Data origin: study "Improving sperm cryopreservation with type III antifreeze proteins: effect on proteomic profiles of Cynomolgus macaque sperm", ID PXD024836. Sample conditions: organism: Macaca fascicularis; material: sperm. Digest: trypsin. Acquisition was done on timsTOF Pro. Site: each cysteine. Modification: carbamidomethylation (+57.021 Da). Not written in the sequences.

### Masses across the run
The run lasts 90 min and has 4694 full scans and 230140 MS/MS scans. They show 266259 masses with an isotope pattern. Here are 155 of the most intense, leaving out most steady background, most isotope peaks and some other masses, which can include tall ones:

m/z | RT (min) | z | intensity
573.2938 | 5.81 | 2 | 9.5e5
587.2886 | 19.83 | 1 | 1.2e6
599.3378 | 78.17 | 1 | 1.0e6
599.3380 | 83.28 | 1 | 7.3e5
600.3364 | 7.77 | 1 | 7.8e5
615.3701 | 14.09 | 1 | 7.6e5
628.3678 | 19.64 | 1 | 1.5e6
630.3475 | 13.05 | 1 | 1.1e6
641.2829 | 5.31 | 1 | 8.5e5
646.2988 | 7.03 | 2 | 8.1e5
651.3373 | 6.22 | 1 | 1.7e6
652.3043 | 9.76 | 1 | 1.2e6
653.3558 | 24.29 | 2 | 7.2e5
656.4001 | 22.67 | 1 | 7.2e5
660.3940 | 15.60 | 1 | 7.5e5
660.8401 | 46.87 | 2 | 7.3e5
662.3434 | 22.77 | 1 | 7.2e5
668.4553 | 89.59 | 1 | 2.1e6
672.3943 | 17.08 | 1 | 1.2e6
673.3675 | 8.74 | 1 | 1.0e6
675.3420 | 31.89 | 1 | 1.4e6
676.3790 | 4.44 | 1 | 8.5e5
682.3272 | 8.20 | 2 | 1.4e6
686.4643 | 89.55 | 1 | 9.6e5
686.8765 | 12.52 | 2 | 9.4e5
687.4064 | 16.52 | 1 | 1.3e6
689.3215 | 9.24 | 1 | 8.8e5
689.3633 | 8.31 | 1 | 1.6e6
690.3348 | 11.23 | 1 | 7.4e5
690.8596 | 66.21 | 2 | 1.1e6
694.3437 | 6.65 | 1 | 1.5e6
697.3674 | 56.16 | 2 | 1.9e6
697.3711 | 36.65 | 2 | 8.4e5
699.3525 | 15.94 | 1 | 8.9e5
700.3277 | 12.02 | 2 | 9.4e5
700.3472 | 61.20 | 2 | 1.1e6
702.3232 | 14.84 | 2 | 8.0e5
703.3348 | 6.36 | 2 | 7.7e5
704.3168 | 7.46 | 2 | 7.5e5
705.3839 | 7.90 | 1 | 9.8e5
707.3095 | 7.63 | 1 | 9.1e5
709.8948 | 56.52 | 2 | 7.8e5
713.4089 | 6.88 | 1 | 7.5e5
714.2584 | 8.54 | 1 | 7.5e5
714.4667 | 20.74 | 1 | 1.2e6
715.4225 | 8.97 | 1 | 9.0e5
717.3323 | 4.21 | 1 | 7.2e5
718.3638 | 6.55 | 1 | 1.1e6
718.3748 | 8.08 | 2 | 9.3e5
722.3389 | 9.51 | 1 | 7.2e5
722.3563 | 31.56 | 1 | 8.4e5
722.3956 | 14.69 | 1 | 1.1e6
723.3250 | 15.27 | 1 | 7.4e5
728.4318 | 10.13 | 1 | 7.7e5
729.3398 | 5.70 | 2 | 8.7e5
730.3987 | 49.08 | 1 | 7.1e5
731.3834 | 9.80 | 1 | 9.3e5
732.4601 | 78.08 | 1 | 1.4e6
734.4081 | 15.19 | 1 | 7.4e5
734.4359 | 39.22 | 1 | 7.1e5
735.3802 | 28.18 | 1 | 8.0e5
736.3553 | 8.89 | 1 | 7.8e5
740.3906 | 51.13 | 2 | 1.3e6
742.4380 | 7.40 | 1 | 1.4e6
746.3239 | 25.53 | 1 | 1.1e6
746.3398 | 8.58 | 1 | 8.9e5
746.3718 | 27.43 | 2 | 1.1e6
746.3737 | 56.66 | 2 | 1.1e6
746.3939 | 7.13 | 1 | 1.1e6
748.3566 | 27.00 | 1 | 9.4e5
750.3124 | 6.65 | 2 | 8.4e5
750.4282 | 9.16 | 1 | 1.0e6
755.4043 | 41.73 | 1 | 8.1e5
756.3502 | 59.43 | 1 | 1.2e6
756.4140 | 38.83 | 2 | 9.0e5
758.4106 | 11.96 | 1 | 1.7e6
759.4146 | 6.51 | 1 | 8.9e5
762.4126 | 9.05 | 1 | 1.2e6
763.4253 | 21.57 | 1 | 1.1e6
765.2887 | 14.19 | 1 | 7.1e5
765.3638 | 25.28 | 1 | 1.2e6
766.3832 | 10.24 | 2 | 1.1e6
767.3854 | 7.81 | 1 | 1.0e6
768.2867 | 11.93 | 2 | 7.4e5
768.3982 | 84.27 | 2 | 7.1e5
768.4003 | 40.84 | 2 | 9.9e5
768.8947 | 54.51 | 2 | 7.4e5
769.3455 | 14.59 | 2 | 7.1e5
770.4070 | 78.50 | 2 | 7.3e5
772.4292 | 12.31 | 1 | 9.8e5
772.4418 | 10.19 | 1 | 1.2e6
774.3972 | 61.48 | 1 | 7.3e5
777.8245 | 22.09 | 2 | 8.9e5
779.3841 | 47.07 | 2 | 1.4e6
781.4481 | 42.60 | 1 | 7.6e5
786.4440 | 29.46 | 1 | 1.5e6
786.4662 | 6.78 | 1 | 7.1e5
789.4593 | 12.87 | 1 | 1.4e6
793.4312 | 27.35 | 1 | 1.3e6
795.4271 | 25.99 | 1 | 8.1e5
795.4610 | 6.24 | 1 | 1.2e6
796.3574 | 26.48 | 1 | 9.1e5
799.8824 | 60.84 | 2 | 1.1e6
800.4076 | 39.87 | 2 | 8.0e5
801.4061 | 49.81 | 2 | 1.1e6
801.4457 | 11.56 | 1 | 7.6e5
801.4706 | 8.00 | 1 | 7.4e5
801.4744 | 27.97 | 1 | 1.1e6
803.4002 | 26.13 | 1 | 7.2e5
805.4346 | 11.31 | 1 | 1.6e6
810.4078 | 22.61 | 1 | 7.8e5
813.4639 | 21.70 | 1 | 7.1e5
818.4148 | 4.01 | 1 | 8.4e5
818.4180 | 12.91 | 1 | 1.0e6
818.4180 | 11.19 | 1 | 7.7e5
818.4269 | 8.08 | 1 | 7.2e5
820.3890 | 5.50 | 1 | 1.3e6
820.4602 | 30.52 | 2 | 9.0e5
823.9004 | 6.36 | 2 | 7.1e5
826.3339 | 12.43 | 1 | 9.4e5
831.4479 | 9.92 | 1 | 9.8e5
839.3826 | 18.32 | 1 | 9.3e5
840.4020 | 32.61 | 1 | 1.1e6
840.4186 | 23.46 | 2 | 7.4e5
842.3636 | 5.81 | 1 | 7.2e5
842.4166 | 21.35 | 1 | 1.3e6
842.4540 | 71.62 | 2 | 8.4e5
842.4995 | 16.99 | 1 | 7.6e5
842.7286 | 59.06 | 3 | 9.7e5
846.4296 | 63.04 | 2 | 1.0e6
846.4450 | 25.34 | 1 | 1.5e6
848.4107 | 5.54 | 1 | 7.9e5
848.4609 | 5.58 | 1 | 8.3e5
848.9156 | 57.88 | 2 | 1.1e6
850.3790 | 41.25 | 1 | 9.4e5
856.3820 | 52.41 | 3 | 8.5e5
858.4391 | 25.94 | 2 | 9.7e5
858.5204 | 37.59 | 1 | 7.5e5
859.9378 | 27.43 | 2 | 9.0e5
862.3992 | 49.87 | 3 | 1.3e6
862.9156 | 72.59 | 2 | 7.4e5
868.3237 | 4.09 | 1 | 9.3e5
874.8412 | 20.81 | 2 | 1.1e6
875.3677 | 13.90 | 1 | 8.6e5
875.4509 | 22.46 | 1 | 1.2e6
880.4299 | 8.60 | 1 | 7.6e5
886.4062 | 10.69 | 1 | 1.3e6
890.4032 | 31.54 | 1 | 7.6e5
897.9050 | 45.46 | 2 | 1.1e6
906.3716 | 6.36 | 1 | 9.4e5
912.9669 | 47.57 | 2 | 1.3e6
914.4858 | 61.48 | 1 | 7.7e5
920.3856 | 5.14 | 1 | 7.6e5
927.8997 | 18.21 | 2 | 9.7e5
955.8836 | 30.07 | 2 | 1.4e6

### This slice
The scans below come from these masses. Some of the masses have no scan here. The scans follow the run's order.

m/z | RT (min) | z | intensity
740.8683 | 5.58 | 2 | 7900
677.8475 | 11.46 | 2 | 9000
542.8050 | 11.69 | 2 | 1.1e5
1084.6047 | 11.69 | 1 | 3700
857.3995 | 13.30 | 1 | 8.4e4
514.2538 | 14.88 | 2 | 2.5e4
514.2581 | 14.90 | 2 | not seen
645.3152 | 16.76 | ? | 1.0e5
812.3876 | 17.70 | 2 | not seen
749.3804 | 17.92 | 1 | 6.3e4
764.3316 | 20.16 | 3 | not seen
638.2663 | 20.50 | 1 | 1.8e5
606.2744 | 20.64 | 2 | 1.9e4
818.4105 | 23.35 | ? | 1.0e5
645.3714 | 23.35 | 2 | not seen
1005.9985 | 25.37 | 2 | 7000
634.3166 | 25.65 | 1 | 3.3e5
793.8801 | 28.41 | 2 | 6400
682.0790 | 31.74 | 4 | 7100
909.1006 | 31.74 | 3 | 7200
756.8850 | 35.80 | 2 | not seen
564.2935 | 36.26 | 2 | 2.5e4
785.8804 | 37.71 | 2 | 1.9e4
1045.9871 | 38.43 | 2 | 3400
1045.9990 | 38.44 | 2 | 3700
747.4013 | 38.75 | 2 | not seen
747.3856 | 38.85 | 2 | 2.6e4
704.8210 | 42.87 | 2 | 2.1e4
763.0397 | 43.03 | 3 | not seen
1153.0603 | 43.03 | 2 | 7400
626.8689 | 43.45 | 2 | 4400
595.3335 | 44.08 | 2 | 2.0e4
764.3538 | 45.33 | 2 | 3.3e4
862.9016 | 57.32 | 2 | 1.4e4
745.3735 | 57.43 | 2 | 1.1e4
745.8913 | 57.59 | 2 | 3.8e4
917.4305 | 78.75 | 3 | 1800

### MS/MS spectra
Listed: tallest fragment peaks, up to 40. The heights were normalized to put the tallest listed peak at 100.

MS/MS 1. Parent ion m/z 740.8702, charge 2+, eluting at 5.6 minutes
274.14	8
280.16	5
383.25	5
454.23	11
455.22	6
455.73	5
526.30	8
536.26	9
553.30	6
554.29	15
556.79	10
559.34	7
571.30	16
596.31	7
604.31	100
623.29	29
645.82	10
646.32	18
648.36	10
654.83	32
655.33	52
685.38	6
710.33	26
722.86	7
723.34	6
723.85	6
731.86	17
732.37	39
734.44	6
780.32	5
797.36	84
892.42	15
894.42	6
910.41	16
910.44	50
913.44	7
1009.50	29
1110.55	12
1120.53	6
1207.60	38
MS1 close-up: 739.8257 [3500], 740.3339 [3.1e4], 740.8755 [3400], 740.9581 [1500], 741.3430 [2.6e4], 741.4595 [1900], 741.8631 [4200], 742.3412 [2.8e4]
Annotated peaks: {"536.26": "y4", "623.29": "y5", "710.33": "y6", "797.36": "y7", "910.44": "y8", "455.73": "y8++", "1009.50": "y9", "1110.55": "y10", "1207.60": "y11", "604.31": "y11++", "654.83": "y12++", "274.14": "b3", "571.30": "b6", "780.32": "y7-NH3", "892.42": "y8-H2O", "645.82": "y12-H2O++", "646.32": "y12-NH3++", "454.23": "b5-H2O", "553.30": "b6-H2O", "731.86": "parent-H2O++"}
Plausible peptides:
1. TATPTVLSSSHSHR [99%]

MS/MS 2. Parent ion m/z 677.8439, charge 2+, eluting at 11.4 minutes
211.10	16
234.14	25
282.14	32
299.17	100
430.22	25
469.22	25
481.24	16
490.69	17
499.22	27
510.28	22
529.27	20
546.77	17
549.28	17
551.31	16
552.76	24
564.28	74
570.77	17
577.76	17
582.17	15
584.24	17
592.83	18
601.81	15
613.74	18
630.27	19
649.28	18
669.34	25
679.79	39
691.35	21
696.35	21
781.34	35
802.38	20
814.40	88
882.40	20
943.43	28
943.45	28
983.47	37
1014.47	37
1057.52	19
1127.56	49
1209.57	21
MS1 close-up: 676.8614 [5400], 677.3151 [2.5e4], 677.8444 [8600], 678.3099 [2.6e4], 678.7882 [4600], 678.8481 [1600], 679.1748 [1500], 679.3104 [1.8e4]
Annotated peaks: {"234.14": "y2", "549.28": "y5", "814.40": "y7", "943.45": "y8", "1127.56": "y10", "564.28": "y10++", "299.17": "b3", "211.10": "b2-NH3", "552.76": "b10-NH3++", "669.34": "parent-NH3++"}
Plausible peptides:
1. NLALEHQDSLSK [99%]

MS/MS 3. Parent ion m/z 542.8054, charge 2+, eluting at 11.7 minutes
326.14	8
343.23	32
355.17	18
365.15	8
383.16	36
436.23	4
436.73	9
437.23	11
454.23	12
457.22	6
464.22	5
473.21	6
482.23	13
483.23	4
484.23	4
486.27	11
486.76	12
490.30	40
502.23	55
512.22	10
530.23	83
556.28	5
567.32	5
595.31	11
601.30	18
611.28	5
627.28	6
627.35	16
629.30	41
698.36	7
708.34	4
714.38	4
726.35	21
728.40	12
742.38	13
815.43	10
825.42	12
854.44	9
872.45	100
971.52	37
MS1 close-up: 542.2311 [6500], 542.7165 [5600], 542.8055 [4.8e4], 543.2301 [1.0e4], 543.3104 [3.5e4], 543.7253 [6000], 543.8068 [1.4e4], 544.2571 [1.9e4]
Annotated peaks: {"343.23": "y3", "490.30": "y4", "627.35": "y5", "728.40": "y6", "815.43": "y7", "872.45": "y8", "436.73": "y8++", "971.52": "y9", "486.27": "y9++", "595.31": "b6", "742.38": "b7", "854.44": "y8-H2O", "567.32": "a6", "714.38": "a7", "326.14": "internal STH", "383.16": "internal GSTH", "473.21": "internal STHF", "483.23": "internal THFP", "486.76": "y9++ isotope"}
Plausible peptides:
1. IVGSTHFPVK [99%]

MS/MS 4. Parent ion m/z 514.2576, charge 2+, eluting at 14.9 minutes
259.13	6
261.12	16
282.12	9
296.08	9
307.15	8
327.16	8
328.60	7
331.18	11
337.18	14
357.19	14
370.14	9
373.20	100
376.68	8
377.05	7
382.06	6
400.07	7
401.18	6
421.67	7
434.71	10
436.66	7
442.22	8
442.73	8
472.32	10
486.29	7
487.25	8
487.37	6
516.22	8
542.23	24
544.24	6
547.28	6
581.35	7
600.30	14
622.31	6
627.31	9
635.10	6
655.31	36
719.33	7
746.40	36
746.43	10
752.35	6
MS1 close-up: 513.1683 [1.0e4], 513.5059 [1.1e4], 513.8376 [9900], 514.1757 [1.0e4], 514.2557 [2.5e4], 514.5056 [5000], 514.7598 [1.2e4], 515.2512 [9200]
Annotated peaks: {"373.20": "y3", "486.29": "y4", "746.40": "y6", "282.12": "b3", "542.23": "b5", "655.31": "b6", "376.68": "b7++", "627.31": "a6", "261.12": "internal PY", "600.30": "internal PYLPE"}
Plausible peptides:
1. SGHPYLPEK [95%]

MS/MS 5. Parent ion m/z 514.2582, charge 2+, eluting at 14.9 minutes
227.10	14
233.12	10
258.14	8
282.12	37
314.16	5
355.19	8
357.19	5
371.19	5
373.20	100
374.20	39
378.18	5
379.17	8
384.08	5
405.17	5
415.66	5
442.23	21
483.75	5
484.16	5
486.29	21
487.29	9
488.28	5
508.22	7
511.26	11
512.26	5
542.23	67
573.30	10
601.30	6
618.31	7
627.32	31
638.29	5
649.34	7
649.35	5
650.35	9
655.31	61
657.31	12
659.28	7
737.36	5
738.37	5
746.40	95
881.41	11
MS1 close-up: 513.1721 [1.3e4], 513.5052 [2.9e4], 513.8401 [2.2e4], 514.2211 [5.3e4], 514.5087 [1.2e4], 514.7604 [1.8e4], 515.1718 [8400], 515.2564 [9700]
The same precursor as scan 4 and at about the same time. Shared peaks include scan 4's b3, b5, b6, y3, y4 and y6.
Annotated peaks: {"373.20": "y3", "486.29": "y4", "649.35": "y5", "746.40": "y6", "442.23": "y7++", "282.12": "b3", "379.17": "b4", "542.23": "b5", "655.31": "b6", "881.41": "b8", "258.14": "y2-H2O", "355.19": "y3-H2O", "627.32": "a6", "227.10": "internal PE", "374.20": "internal PYL", "511.26": "internal HPYL"}
Plausible peptides:
1. SGHPYLPEK [99%]

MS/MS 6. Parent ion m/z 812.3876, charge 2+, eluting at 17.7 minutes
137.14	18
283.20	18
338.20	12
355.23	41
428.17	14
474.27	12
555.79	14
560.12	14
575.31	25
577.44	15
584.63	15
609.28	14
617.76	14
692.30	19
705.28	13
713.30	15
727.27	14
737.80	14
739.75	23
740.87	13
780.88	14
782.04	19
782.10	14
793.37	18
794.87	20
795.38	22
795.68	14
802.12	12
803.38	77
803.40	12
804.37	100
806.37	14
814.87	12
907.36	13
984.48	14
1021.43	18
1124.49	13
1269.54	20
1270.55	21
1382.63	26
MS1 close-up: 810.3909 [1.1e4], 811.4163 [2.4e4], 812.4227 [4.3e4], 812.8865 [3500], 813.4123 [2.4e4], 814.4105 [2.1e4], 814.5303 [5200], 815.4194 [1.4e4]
Annotated peaks: nothing assigned
Plausible peptides: no confident match

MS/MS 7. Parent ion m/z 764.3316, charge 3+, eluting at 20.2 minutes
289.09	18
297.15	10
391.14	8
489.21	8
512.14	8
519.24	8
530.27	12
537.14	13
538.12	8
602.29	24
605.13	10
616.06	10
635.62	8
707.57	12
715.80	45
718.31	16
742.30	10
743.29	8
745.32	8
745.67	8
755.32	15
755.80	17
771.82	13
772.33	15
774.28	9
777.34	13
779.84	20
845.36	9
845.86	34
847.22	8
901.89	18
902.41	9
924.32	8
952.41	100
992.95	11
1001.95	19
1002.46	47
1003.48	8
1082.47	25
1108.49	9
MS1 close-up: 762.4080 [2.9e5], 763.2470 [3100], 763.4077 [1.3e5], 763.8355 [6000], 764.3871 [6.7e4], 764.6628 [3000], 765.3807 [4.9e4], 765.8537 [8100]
Annotated peaks: {"530.27": "y4", "777.34": "y6", "715.80": "y13++", "779.84": "y14++", "845.36": "y15++", "901.89": "y16++", "952.41": "y17++", "1001.95": "y18++", "289.09": "b3", "489.21": "b5", "602.29": "b6", "992.95": "y18-H2O++", "1108.49": "y20-H2O++", "519.24": "b10-H2O++"}
Plausible peptides:
1. GACVTLMQGHEGSVSSCHFAR [90%]

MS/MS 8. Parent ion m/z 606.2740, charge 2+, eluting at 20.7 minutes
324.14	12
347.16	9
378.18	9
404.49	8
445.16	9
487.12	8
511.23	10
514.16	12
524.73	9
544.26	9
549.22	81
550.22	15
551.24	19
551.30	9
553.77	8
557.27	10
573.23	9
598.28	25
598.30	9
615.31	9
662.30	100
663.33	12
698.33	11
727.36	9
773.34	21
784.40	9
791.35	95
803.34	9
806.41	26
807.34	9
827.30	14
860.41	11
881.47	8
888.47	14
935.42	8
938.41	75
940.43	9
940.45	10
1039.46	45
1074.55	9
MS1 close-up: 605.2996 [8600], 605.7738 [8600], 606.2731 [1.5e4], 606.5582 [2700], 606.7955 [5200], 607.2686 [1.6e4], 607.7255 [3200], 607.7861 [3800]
Annotated peaks: {"347.16": "y3", "549.22": "y5", "662.30": "y6", "791.35": "y7", "938.41": "y8", "1039.46": "y9", "663.33": "b6", "445.16": "y4-NH3", "773.34": "y7-H2O", "511.23": "y9-H2O++"}
Plausible peptides:
1. TATFELSDDGR [99%]

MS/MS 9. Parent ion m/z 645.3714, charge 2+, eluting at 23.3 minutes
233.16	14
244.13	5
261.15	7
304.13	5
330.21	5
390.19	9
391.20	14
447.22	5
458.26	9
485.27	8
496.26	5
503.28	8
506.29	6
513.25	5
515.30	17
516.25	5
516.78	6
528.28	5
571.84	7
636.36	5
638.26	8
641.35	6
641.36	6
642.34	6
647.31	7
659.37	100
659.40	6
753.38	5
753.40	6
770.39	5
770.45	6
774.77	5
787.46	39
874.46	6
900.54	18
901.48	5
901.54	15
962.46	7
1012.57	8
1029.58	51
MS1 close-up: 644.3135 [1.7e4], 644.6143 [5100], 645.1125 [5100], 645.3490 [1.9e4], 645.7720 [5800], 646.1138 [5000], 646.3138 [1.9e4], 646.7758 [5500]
Annotated peaks: {"659.37": "y6", "787.46": "y7", "900.54": "y8", "1029.58": "y9", "515.30": "y9++", "571.84": "y10++", "261.15": "b2", "390.19": "b3", "503.28": "b4", "458.26": "y4-NH3", "641.36": "y6-H2O", "642.34": "y6-NH3", "770.45": "y7-NH3", "1012.57": "y9-NH3", "506.29": "y9-H2O++", "485.27": "b4-H2O", "233.16": "a2", "636.36": "parent-H2O++"}
Plausible peptides:
1. FIELKPSSQLK [99%]

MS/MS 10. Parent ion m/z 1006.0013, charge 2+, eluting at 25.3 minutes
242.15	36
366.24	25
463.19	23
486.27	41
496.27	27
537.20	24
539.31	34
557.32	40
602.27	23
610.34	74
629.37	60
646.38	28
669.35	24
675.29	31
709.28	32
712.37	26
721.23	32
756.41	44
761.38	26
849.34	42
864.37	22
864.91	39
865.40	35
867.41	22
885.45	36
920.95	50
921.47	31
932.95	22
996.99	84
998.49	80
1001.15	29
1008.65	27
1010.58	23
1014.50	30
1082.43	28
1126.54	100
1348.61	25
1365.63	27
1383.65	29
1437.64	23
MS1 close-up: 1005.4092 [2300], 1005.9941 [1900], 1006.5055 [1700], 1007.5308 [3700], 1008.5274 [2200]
Annotated peaks: {"646.38": "y6", "1126.54": "y11", "1383.65": "y13", "920.95": "y18++", "557.32": "b6", "756.41": "b8", "885.45": "b9", "1365.63": "b14", "761.38": "b16++", "932.95": "b19++", "1437.64": "y14-NH3", "539.31": "b6-H2O", "610.34": "b7-H2O", "1348.61": "b14-NH3", "867.41": "b18-H2O++", "996.99": "parent-H2O++"}
Plausible peptides:
1. GILTTAAQEGGHNDGVETIK [75%]
2. something unlisted [25%]

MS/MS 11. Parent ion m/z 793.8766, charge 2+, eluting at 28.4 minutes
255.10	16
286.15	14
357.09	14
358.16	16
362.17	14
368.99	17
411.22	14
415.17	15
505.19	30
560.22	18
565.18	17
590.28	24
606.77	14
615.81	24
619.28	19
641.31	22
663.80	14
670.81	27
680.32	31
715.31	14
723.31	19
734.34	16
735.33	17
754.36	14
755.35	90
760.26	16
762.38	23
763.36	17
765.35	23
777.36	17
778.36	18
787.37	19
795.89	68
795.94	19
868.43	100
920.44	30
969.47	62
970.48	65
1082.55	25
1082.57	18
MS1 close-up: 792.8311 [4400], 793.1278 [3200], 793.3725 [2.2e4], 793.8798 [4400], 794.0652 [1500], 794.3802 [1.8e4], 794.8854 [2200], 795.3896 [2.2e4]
Annotated peaks: {"411.22": "y3", "641.31": "y5", "755.35": "y6", "868.43": "y7", "969.47": "y8", "1082.57": "y9", "358.16": "b3", "505.19": "b4", "670.81": "y11-H2O++", "735.33": "y12-H2O++", "362.17": "internal M[Oxidation]LT", "970.48": "y8 isotope"}
Plausible peptides:
1. VEEM[Oxidation]LTLNETYTK [99%]

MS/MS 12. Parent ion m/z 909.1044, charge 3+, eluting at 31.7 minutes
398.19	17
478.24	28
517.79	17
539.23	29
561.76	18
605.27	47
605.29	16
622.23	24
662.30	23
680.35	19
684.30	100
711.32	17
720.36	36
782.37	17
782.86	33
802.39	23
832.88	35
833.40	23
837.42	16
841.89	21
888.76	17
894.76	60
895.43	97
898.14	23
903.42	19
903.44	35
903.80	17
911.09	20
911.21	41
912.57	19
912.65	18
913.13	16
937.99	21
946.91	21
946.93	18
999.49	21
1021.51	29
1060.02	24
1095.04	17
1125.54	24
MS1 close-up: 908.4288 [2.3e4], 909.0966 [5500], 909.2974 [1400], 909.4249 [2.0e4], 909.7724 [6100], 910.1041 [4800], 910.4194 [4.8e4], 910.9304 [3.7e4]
Annotated peaks: {"478.24": "y3", "720.36": "y5", "802.39": "y14++", "539.23": "b4", "561.76": "b9++", "605.27": "b10++", "684.30": "b12++", "782.37": "b14++", "832.88": "b15++", "946.93": "b17++", "1060.02": "b19++", "903.44": "parent-NH3+++"}
Plausible peptides:
1. LCQHFEAVHSGTPVTNNLLEK[Carbamyl]CK [25%]
2. LCQHFEAVHSGTPVTNNLLEKCK[Carbamyl] [15%]
3. something unlisted [60%]
Positional isomers that this scan does not fully resolve.

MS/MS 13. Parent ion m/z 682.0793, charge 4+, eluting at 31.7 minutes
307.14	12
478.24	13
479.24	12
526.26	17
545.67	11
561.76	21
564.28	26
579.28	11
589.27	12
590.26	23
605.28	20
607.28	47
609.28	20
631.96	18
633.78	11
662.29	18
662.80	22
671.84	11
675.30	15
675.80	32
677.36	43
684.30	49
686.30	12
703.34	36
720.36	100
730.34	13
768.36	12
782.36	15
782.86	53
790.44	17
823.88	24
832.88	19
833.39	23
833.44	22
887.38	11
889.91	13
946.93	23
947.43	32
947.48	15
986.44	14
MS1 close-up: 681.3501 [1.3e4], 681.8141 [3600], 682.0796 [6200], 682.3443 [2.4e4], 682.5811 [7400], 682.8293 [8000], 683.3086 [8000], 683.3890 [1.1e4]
Annotated peaks: {"307.14": "y2", "478.24": "y3", "607.28": "y4", "720.36": "y5", "833.44": "y6", "947.48": "y7", "686.30": "b5", "561.76": "b9++", "633.78": "b11++", "684.30": "b12++", "782.36": "b14++", "832.88": "b15++", "889.91": "b16++", "946.93": "b17++", "589.27": "y4-H2O", "590.26": "y4-NH3", "703.34": "y5-NH3", "675.30": "b12-H2O++", "823.88": "b15-H2O++", "526.26": "internal PVTNN", "833.39": "b15++ isotope", "947.43": "b17++ isotope"}
Plausible peptides:
1. LCQHFEAVHSGTPVTNNLLEK[Carbamyl]CK [90%]

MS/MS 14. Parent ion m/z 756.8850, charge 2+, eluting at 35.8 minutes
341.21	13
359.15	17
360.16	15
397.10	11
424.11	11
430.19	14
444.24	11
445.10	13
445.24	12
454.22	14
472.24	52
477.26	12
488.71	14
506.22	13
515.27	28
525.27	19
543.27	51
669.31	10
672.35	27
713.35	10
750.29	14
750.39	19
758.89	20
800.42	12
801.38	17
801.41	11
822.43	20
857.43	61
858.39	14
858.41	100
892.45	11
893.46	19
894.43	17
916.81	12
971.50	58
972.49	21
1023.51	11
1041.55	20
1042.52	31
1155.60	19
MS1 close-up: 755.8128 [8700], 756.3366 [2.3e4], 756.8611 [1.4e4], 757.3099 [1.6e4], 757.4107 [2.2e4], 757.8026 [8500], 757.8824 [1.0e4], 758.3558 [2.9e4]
Annotated peaks: {"800.42": "y7", "857.43": "y8", "1041.55": "y10", "359.15": "b4", "472.24": "b5", "543.27": "b6", "672.35": "y6-NH3", "454.22": "b5-H2O", "525.27": "b6-H2O"}
Plausible peptides:
1. ASAELALGE[Dehydrated]NSEVLK [20%]
2. ASAELALGENS[Dehydrated]EVLK [10%]
3. ASAELALGENSE[Dehydrated]VLK [5%]
4. something unlisted [65%]
Positional isomers that this scan does not fully resolve.

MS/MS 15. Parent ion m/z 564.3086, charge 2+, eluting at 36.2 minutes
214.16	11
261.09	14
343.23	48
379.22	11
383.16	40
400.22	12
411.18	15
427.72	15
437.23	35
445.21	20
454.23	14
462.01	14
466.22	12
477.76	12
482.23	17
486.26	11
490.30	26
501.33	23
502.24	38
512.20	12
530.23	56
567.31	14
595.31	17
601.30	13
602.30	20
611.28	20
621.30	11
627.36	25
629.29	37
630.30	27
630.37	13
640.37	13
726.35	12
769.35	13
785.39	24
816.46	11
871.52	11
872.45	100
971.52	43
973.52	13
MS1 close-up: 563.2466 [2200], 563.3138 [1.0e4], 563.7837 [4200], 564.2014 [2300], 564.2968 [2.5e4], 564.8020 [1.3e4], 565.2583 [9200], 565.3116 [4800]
Against scan 3, this peptide measures about 43.01 Da heavier. The peaks in common include that scan's y3, y4, y5, y8, y9 and y9++. Shifted by that mass: scan 3's b7 to 785.39.
Annotated peaks: {"343.23": "y3", "490.30": "y4", "627.36": "y5", "872.45": "y8", "971.52": "y9", "486.26": "y9++", "400.22": "b4", "785.39": "b7", "427.72": "y8-H2O++", "477.76": "y9-NH3++", "383.16": "internal GSTH"}
Plausible peptides:
1. [Carbamyl]-IVGSTHFPVK [85%]
2. something unlisted [15%]

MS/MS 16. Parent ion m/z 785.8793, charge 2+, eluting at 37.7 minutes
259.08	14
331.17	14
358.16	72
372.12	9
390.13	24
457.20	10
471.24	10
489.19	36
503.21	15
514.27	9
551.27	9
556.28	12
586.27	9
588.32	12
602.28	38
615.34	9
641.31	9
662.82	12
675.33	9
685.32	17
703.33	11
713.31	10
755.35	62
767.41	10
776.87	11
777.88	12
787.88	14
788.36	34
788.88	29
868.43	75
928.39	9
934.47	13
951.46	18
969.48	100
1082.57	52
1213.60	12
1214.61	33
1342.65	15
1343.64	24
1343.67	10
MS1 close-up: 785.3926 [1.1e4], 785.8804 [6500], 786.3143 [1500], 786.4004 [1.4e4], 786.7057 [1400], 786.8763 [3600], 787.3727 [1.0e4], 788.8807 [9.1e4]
Relative to scan 11, this peptide measures about 15.99 Da lighter. Recurring here: that scan's b3, y5, y6, y7, y8 and y9. Moved by the same mass: scan 11's b4 to 489.19.
Annotated peaks: {"641.31": "y5", "755.35": "y6", "868.43": "y7", "969.48": "y8", "1082.57": "y9", "1213.60": "y10", "1342.65": "y11", "358.16": "b3", "489.19": "b4", "602.28": "b5", "703.33": "b6", "951.46": "y8-H2O", "662.82": "y11-H2O++", "685.32": "b6-H2O", "675.33": "a6", "776.87": "parent-H2O++", "372.12": "internal EEM-H2O", "390.13": "internal EEM", "503.21": "internal EEML"}
Plausible peptides:
1. VEEMLTLNETYTK [99%]

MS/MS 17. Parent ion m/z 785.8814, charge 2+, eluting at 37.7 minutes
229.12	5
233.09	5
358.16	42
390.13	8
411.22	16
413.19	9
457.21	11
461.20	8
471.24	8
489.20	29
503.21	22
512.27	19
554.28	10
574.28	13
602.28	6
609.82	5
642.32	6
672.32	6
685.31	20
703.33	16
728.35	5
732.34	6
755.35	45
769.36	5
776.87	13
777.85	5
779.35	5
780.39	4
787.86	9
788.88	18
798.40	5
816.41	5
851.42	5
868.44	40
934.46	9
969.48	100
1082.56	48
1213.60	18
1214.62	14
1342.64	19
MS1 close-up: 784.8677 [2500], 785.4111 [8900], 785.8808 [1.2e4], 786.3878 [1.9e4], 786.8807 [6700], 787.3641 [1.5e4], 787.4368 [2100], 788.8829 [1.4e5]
The same precursor as scan 16 and at about the same time. Shared peaks include scan 16's b5, b6, y6, y7, y8, y9, y10 and y11.
Annotated peaks: {"411.22": "y3", "512.27": "y4", "755.35": "y6", "868.44": "y7", "969.48": "y8", "1082.56": "y9", "1213.60": "y10", "1342.64": "y11", "229.12": "b2", "358.16": "b3", "489.20": "b4", "602.28": "b5", "703.33": "b6", "816.41": "b7", "685.31": "b6-H2O", "798.40": "b7-H2O", "574.28": "a5", "776.87": "parent-H2O++", "390.13": "internal EEM", "503.21": "internal EEML"}
Plausible peptides:
1. VEEMLTLNETYTK [99%]

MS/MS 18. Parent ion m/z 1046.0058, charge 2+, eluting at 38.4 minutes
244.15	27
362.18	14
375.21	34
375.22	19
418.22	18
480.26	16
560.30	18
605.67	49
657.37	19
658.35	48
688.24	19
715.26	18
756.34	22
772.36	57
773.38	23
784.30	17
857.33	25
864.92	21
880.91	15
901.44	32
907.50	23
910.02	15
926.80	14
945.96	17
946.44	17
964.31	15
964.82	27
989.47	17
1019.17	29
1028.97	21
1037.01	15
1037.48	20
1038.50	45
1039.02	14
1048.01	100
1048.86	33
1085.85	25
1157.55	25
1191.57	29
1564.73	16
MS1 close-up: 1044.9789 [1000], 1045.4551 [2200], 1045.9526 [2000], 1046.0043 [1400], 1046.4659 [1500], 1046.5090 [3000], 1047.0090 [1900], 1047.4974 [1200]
Annotated peaks: {"375.22": "y3", "560.30": "y5", "945.96": "y16++", "989.47": "y17++", "1037.01": "parent-H2O++"}
Plausible peptides:
1. ISYQNTEIELQDPGQVEK [90%]

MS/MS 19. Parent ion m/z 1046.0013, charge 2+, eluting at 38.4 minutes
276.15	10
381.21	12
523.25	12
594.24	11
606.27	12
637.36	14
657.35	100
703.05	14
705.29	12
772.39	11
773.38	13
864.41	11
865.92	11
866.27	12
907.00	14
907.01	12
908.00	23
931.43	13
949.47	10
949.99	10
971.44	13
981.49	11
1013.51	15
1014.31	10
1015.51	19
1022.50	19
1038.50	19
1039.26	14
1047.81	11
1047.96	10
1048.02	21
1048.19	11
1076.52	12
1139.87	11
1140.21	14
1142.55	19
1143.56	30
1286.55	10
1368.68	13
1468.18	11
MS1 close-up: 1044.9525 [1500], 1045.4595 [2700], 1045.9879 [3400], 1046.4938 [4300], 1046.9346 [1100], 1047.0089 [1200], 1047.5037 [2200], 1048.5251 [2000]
Annotated peaks: {"276.15": "y2", "657.35": "y6", "1013.51": "y9", "1142.55": "y10", "864.41": "y15++", "606.27": "b5", "931.43": "b8-H2O"}
Plausible peptides:
1. ISYQNTEIELQDPGQVEK [90%]

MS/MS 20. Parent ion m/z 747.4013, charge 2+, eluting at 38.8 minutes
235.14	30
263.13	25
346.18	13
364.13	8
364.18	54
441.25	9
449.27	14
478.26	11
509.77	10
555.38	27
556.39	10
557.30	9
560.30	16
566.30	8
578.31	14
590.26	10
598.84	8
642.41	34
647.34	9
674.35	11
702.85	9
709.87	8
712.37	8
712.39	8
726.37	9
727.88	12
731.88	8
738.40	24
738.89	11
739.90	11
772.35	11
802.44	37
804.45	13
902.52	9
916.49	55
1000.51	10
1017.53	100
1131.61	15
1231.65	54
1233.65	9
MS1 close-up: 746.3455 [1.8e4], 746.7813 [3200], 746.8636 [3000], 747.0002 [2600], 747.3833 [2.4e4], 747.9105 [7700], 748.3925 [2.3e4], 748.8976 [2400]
Annotated peaks: {"555.38": "y5", "642.41": "y6", "802.44": "y7", "916.49": "y8", "1017.53": "y9", "1231.65": "y11", "263.13": "b2", "364.18": "b3", "578.31": "b5", "1000.51": "y9-NH3", "557.30": "y10-NH3++", "560.30": "b5-H2O", "674.35": "b6-H2O", "235.14": "a2", "738.40": "parent-H2O++", "738.89": "parent-NH3++"}
Plausible peptides:
1. YVTITNCSPLVVK [99%]

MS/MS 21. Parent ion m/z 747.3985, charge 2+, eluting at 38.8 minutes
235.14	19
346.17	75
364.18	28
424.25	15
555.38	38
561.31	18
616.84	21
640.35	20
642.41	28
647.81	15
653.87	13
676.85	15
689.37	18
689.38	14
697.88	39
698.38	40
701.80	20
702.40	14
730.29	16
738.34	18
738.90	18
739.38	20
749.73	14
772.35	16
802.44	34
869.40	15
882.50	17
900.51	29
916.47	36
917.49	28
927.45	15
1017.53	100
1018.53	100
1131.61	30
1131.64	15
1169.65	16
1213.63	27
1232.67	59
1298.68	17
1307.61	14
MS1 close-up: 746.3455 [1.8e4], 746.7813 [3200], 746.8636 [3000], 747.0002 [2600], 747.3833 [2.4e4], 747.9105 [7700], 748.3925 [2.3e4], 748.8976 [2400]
The same precursor as scan 20 and at about the same time. The peaks in common include that scan's b3, y5, y6, y7, y8 and y9.
Annotated peaks: {"555.38": "y5", "642.41": "y6", "802.44": "y7", "916.47": "y8", "1017.53": "y9", "364.18": "b3", "346.17": "b3-H2O", "235.14": "a2", "1018.53": "y9 isotope"}
Plausible peptides:
1. YVTITNCSPLVVK [90%]

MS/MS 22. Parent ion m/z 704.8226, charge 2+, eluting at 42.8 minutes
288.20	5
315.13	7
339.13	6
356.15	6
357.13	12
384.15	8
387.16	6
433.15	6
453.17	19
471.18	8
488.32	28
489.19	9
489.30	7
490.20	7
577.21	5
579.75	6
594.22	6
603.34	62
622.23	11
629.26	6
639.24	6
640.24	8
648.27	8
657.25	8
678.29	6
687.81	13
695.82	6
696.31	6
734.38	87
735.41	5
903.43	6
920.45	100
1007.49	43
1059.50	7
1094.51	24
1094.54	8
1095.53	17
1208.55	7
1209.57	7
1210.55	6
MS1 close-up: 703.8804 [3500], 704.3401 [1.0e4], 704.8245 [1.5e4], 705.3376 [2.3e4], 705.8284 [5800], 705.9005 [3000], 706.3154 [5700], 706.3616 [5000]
Annotated peaks: {"288.20": "y2", "488.32": "y4", "603.34": "y5", "734.38": "y6", "920.45": "y7", "1007.49": "y8", "1094.54": "y9", "1208.55": "y10", "315.13": "b3", "489.19": "b5", "903.43": "y7-NH3", "384.15": "b4-H2O", "471.18": "b5-H2O", "657.25": "b6-H2O", "695.82": "parent-H2O++", "696.31": "parent-NH3++", "433.15": "internal WMD", "1209.57": "y10 isotope"}
Plausible peptides:
1. EANSSWMDTVIR [99%]

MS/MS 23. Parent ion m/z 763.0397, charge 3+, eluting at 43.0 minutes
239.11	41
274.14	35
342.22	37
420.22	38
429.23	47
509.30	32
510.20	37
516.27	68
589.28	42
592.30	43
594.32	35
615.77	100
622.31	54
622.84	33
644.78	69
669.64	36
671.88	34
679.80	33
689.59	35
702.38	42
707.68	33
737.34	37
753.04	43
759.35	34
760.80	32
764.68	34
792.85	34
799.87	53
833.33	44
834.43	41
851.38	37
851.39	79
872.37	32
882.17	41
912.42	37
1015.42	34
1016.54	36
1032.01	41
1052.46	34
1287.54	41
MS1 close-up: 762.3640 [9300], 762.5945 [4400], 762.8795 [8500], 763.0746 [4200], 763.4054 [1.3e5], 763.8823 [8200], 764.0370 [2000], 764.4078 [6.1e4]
Annotated peaks: nothing assigned
Plausible peptides: not identified

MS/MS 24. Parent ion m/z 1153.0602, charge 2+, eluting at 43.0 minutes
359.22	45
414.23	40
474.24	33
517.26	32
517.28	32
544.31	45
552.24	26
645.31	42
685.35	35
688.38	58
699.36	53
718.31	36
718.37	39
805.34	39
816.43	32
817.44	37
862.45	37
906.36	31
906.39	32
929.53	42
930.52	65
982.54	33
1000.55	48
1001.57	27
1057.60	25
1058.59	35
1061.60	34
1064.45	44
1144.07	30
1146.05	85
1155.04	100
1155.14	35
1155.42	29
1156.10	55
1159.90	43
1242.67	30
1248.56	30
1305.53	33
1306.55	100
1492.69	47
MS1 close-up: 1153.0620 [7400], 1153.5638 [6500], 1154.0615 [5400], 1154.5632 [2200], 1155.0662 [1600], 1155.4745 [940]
Annotated peaks: {"645.31": "y7", "805.34": "y8", "906.39": "y9", "1064.45": "y11", "1248.56": "y13", "474.24": "b5", "688.38": "b7", "816.43": "b8", "929.53": "b9", "1000.55": "b10", "1057.60": "b11", "982.54": "b10-H2O", "1144.07": "parent-H2O++", "414.23": "internal TQLA"}
Plausible peptides:
1. VSSLSLTQLAGPSSATCEPGAGSK [90%]

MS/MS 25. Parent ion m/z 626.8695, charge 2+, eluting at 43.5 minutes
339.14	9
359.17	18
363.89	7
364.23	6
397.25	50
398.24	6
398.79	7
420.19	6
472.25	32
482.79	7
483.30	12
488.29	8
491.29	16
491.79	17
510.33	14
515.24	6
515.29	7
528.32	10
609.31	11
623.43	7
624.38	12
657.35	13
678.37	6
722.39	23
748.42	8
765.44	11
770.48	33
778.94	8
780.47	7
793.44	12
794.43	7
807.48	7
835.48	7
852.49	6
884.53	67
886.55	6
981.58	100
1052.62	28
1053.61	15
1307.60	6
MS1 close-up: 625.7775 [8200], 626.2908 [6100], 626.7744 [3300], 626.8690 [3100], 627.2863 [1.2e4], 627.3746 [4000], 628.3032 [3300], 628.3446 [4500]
Annotated peaks: {"397.25": "y3", "510.33": "y4", "623.43": "y5", "770.48": "y6", "884.53": "y7", "981.58": "y8", "491.29": "y8++", "1052.62": "y9", "359.17": "internal PNF", "364.23": "internal LLH", "472.25": "internal PNFL", "488.29": "internal NFLL", "722.39": "internal PNFLLH", "491.79": "y8++ isotope"}
Plausible peptides:
1. TVAPNFLLHLK [99%]

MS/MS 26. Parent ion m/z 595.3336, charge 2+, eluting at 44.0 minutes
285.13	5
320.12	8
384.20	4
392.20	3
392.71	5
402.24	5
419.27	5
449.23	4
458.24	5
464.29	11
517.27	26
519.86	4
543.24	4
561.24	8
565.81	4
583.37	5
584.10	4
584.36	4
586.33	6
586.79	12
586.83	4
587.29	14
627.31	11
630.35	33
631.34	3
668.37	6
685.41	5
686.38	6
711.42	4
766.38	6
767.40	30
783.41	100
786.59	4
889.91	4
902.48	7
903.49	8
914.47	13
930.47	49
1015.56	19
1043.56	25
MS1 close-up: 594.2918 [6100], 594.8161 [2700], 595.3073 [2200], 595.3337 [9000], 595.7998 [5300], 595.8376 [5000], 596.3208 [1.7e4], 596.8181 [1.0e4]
Annotated peaks: {"464.29": "b4", "668.37": "b6", "783.41": "b7", "392.20": "b7++", "930.47": "b8", "1043.56": "b9", "1015.56": "y9-H2O", "766.38": "b7-NH3", "902.48": "a8", "586.33": "parent-H2O++", "586.83": "parent-NH3++", "320.12": "internal FGD"}
Plausible peptides:
1. RPPIFGDFLK [55%]
2. something unlisted [45%]

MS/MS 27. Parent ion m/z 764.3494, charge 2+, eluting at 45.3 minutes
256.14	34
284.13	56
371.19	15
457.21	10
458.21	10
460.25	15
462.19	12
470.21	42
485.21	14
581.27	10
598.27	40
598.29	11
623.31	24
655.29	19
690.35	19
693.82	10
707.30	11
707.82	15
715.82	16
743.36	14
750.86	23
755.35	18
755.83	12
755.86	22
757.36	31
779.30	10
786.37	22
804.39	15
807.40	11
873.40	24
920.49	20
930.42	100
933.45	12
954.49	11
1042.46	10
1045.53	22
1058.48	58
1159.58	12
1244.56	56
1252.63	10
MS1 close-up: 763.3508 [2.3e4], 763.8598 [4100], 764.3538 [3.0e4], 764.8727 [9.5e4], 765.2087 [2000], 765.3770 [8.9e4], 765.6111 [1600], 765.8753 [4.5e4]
Annotated peaks: {"460.25": "y4", "623.31": "y5", "786.37": "y6", "873.40": "y7", "930.42": "y8", "1058.48": "y9", "1244.56": "y10", "715.82": "y11++", "284.13": "b2", "470.21": "b3", "598.27": "b4", "655.29": "b5", "707.30": "y11-NH3++", "256.14": "a2", "755.35": "parent-H2O++", "755.83": "parent-NH3++"}
Plausible peptides:
1. PWWQGSYYEVGR [99%]

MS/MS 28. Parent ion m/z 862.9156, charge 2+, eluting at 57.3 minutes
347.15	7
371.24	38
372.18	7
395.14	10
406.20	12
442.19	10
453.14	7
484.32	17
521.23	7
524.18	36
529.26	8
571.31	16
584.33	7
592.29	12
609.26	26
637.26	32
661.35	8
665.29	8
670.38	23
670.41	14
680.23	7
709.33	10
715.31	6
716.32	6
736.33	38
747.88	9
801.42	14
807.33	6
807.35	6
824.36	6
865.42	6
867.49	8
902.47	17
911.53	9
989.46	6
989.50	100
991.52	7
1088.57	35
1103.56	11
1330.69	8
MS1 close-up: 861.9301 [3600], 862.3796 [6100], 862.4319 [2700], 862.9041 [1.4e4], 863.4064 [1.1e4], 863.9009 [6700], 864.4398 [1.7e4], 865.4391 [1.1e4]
Annotated peaks: {"371.24": "y3", "484.32": "y4", "670.38": "y6", "801.42": "y7", "902.47": "y8", "989.50": "y9", "1088.57": "y10", "1330.69": "y12", "395.14": "b3", "524.18": "b4", "637.26": "b5", "736.33": "b6", "609.26": "a5", "406.20": "internal YEL"}
Plausible peptides:
1. ACYELVSTMDALPVR [99%]

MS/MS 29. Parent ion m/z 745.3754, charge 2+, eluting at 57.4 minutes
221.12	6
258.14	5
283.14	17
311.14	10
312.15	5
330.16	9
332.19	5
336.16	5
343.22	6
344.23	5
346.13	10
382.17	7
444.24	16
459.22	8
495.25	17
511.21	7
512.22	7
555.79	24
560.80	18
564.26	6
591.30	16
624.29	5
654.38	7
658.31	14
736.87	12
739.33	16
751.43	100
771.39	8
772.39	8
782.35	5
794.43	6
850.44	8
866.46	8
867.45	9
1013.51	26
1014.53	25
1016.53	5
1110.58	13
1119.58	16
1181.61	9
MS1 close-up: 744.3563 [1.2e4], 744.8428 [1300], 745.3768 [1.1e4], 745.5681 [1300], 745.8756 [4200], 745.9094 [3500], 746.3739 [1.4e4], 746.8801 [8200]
Annotated peaks: {"444.24": "y4", "654.38": "y6", "751.43": "y7", "866.46": "y8", "1013.51": "y9", "330.16": "b3", "739.33": "b6", "258.14": "y2-H2O", "312.15": "b3-H2O", "459.22": "b4-H2O", "736.87": "parent-NH3++", "511.21": "internal DTFF"}
Plausible peptides:
1. LDTFFDPPLPAEK [99%]

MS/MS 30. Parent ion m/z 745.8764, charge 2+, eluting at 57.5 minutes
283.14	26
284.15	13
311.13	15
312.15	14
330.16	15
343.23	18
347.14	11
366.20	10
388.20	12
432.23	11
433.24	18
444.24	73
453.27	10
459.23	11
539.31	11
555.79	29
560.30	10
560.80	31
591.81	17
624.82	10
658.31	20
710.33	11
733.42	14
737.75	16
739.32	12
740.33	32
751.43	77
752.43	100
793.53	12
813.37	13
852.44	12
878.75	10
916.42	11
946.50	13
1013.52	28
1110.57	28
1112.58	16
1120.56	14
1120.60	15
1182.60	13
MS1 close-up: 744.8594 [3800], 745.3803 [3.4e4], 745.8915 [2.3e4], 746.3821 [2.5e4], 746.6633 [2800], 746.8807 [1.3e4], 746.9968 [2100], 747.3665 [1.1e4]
Annotated peaks: {"444.24": "y4", "751.43": "y7", "1013.52": "y9", "739.32": "b6", "539.31": "y5-H2O", "733.42": "y7-H2O", "459.23": "b4-H2O", "752.43": "y7 isotope"}
Plausible peptides:
1. LDTFFDPPLPAEK isolated at M+1 [60%]
2. something unlisted [40%]

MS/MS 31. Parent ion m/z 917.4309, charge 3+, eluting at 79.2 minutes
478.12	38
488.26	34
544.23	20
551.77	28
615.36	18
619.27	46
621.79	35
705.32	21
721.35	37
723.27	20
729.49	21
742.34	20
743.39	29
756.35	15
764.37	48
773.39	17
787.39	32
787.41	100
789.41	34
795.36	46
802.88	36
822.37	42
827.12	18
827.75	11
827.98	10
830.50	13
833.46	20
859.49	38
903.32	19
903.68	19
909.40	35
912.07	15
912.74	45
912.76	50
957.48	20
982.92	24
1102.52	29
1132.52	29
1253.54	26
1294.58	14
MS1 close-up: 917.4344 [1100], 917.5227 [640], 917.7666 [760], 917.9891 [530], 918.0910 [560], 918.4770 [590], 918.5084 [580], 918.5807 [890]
Annotated peaks: nothing assigned
Plausible peptides: no peptide assigned

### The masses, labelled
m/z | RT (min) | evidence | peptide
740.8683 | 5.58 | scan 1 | TATPTVLSSSHSHR
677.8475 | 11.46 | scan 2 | NLALEHQDSLSK
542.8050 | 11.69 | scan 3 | IVGSTHFPVK
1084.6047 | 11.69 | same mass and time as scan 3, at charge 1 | IVGSTHFPVK
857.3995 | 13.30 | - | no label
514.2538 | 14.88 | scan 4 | SGHPYLPEK
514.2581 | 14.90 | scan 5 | SGHPYLPEK
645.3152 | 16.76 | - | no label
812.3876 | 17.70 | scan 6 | no label
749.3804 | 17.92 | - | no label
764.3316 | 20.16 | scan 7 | GACVTLMQGHEGSVSSCHFAR
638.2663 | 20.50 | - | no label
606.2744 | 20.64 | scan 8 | TATFELSDDGR
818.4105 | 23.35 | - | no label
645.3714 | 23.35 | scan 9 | FIELKPSSQLK
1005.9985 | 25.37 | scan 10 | GILTTAAQEGGHNDGVETIK (uncertain)
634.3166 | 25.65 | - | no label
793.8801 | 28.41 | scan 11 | VEEM[Oxidation]LTLNETYTK
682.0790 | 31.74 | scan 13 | LCQHFEAVHSGTPVTNNLLEK[Carbamyl]CK
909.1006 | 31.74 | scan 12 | LCQHFEAVHSGTPVTNNLLEK[Carbamyl]CK (only a guess)
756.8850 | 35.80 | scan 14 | ASAELALGE[Dehydrated]NSEVLK (only a guess)
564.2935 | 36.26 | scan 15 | [Carbamyl]-IVGSTHFPVK
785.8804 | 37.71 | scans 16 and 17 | VEEMLTLNETYTK
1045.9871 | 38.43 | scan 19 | ISYQNTEIELQDPGQVEK
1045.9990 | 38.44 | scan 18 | ISYQNTEIELQDPGQVEK
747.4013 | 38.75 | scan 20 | YVTITNCSPLVVK
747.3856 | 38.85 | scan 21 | YVTITNCSPLVVK
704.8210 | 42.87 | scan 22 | EANSSWMDTVIR
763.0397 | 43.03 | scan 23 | no label
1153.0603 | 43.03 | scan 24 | VSSLSLTQLAGPSSATCEPGAGSK
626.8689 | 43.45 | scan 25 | TVAPNFLLHLK
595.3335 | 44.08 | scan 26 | RPPIFGDFLK (uncertain)
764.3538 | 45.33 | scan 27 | PWWQGSYYEVGR
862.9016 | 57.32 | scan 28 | ACYELVSTMDALPVR
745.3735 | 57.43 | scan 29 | LDTFFDPPLPAEK
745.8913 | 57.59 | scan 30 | LDTFFDPPLPAEK isolated at M+1 (uncertain)
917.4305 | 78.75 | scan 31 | no label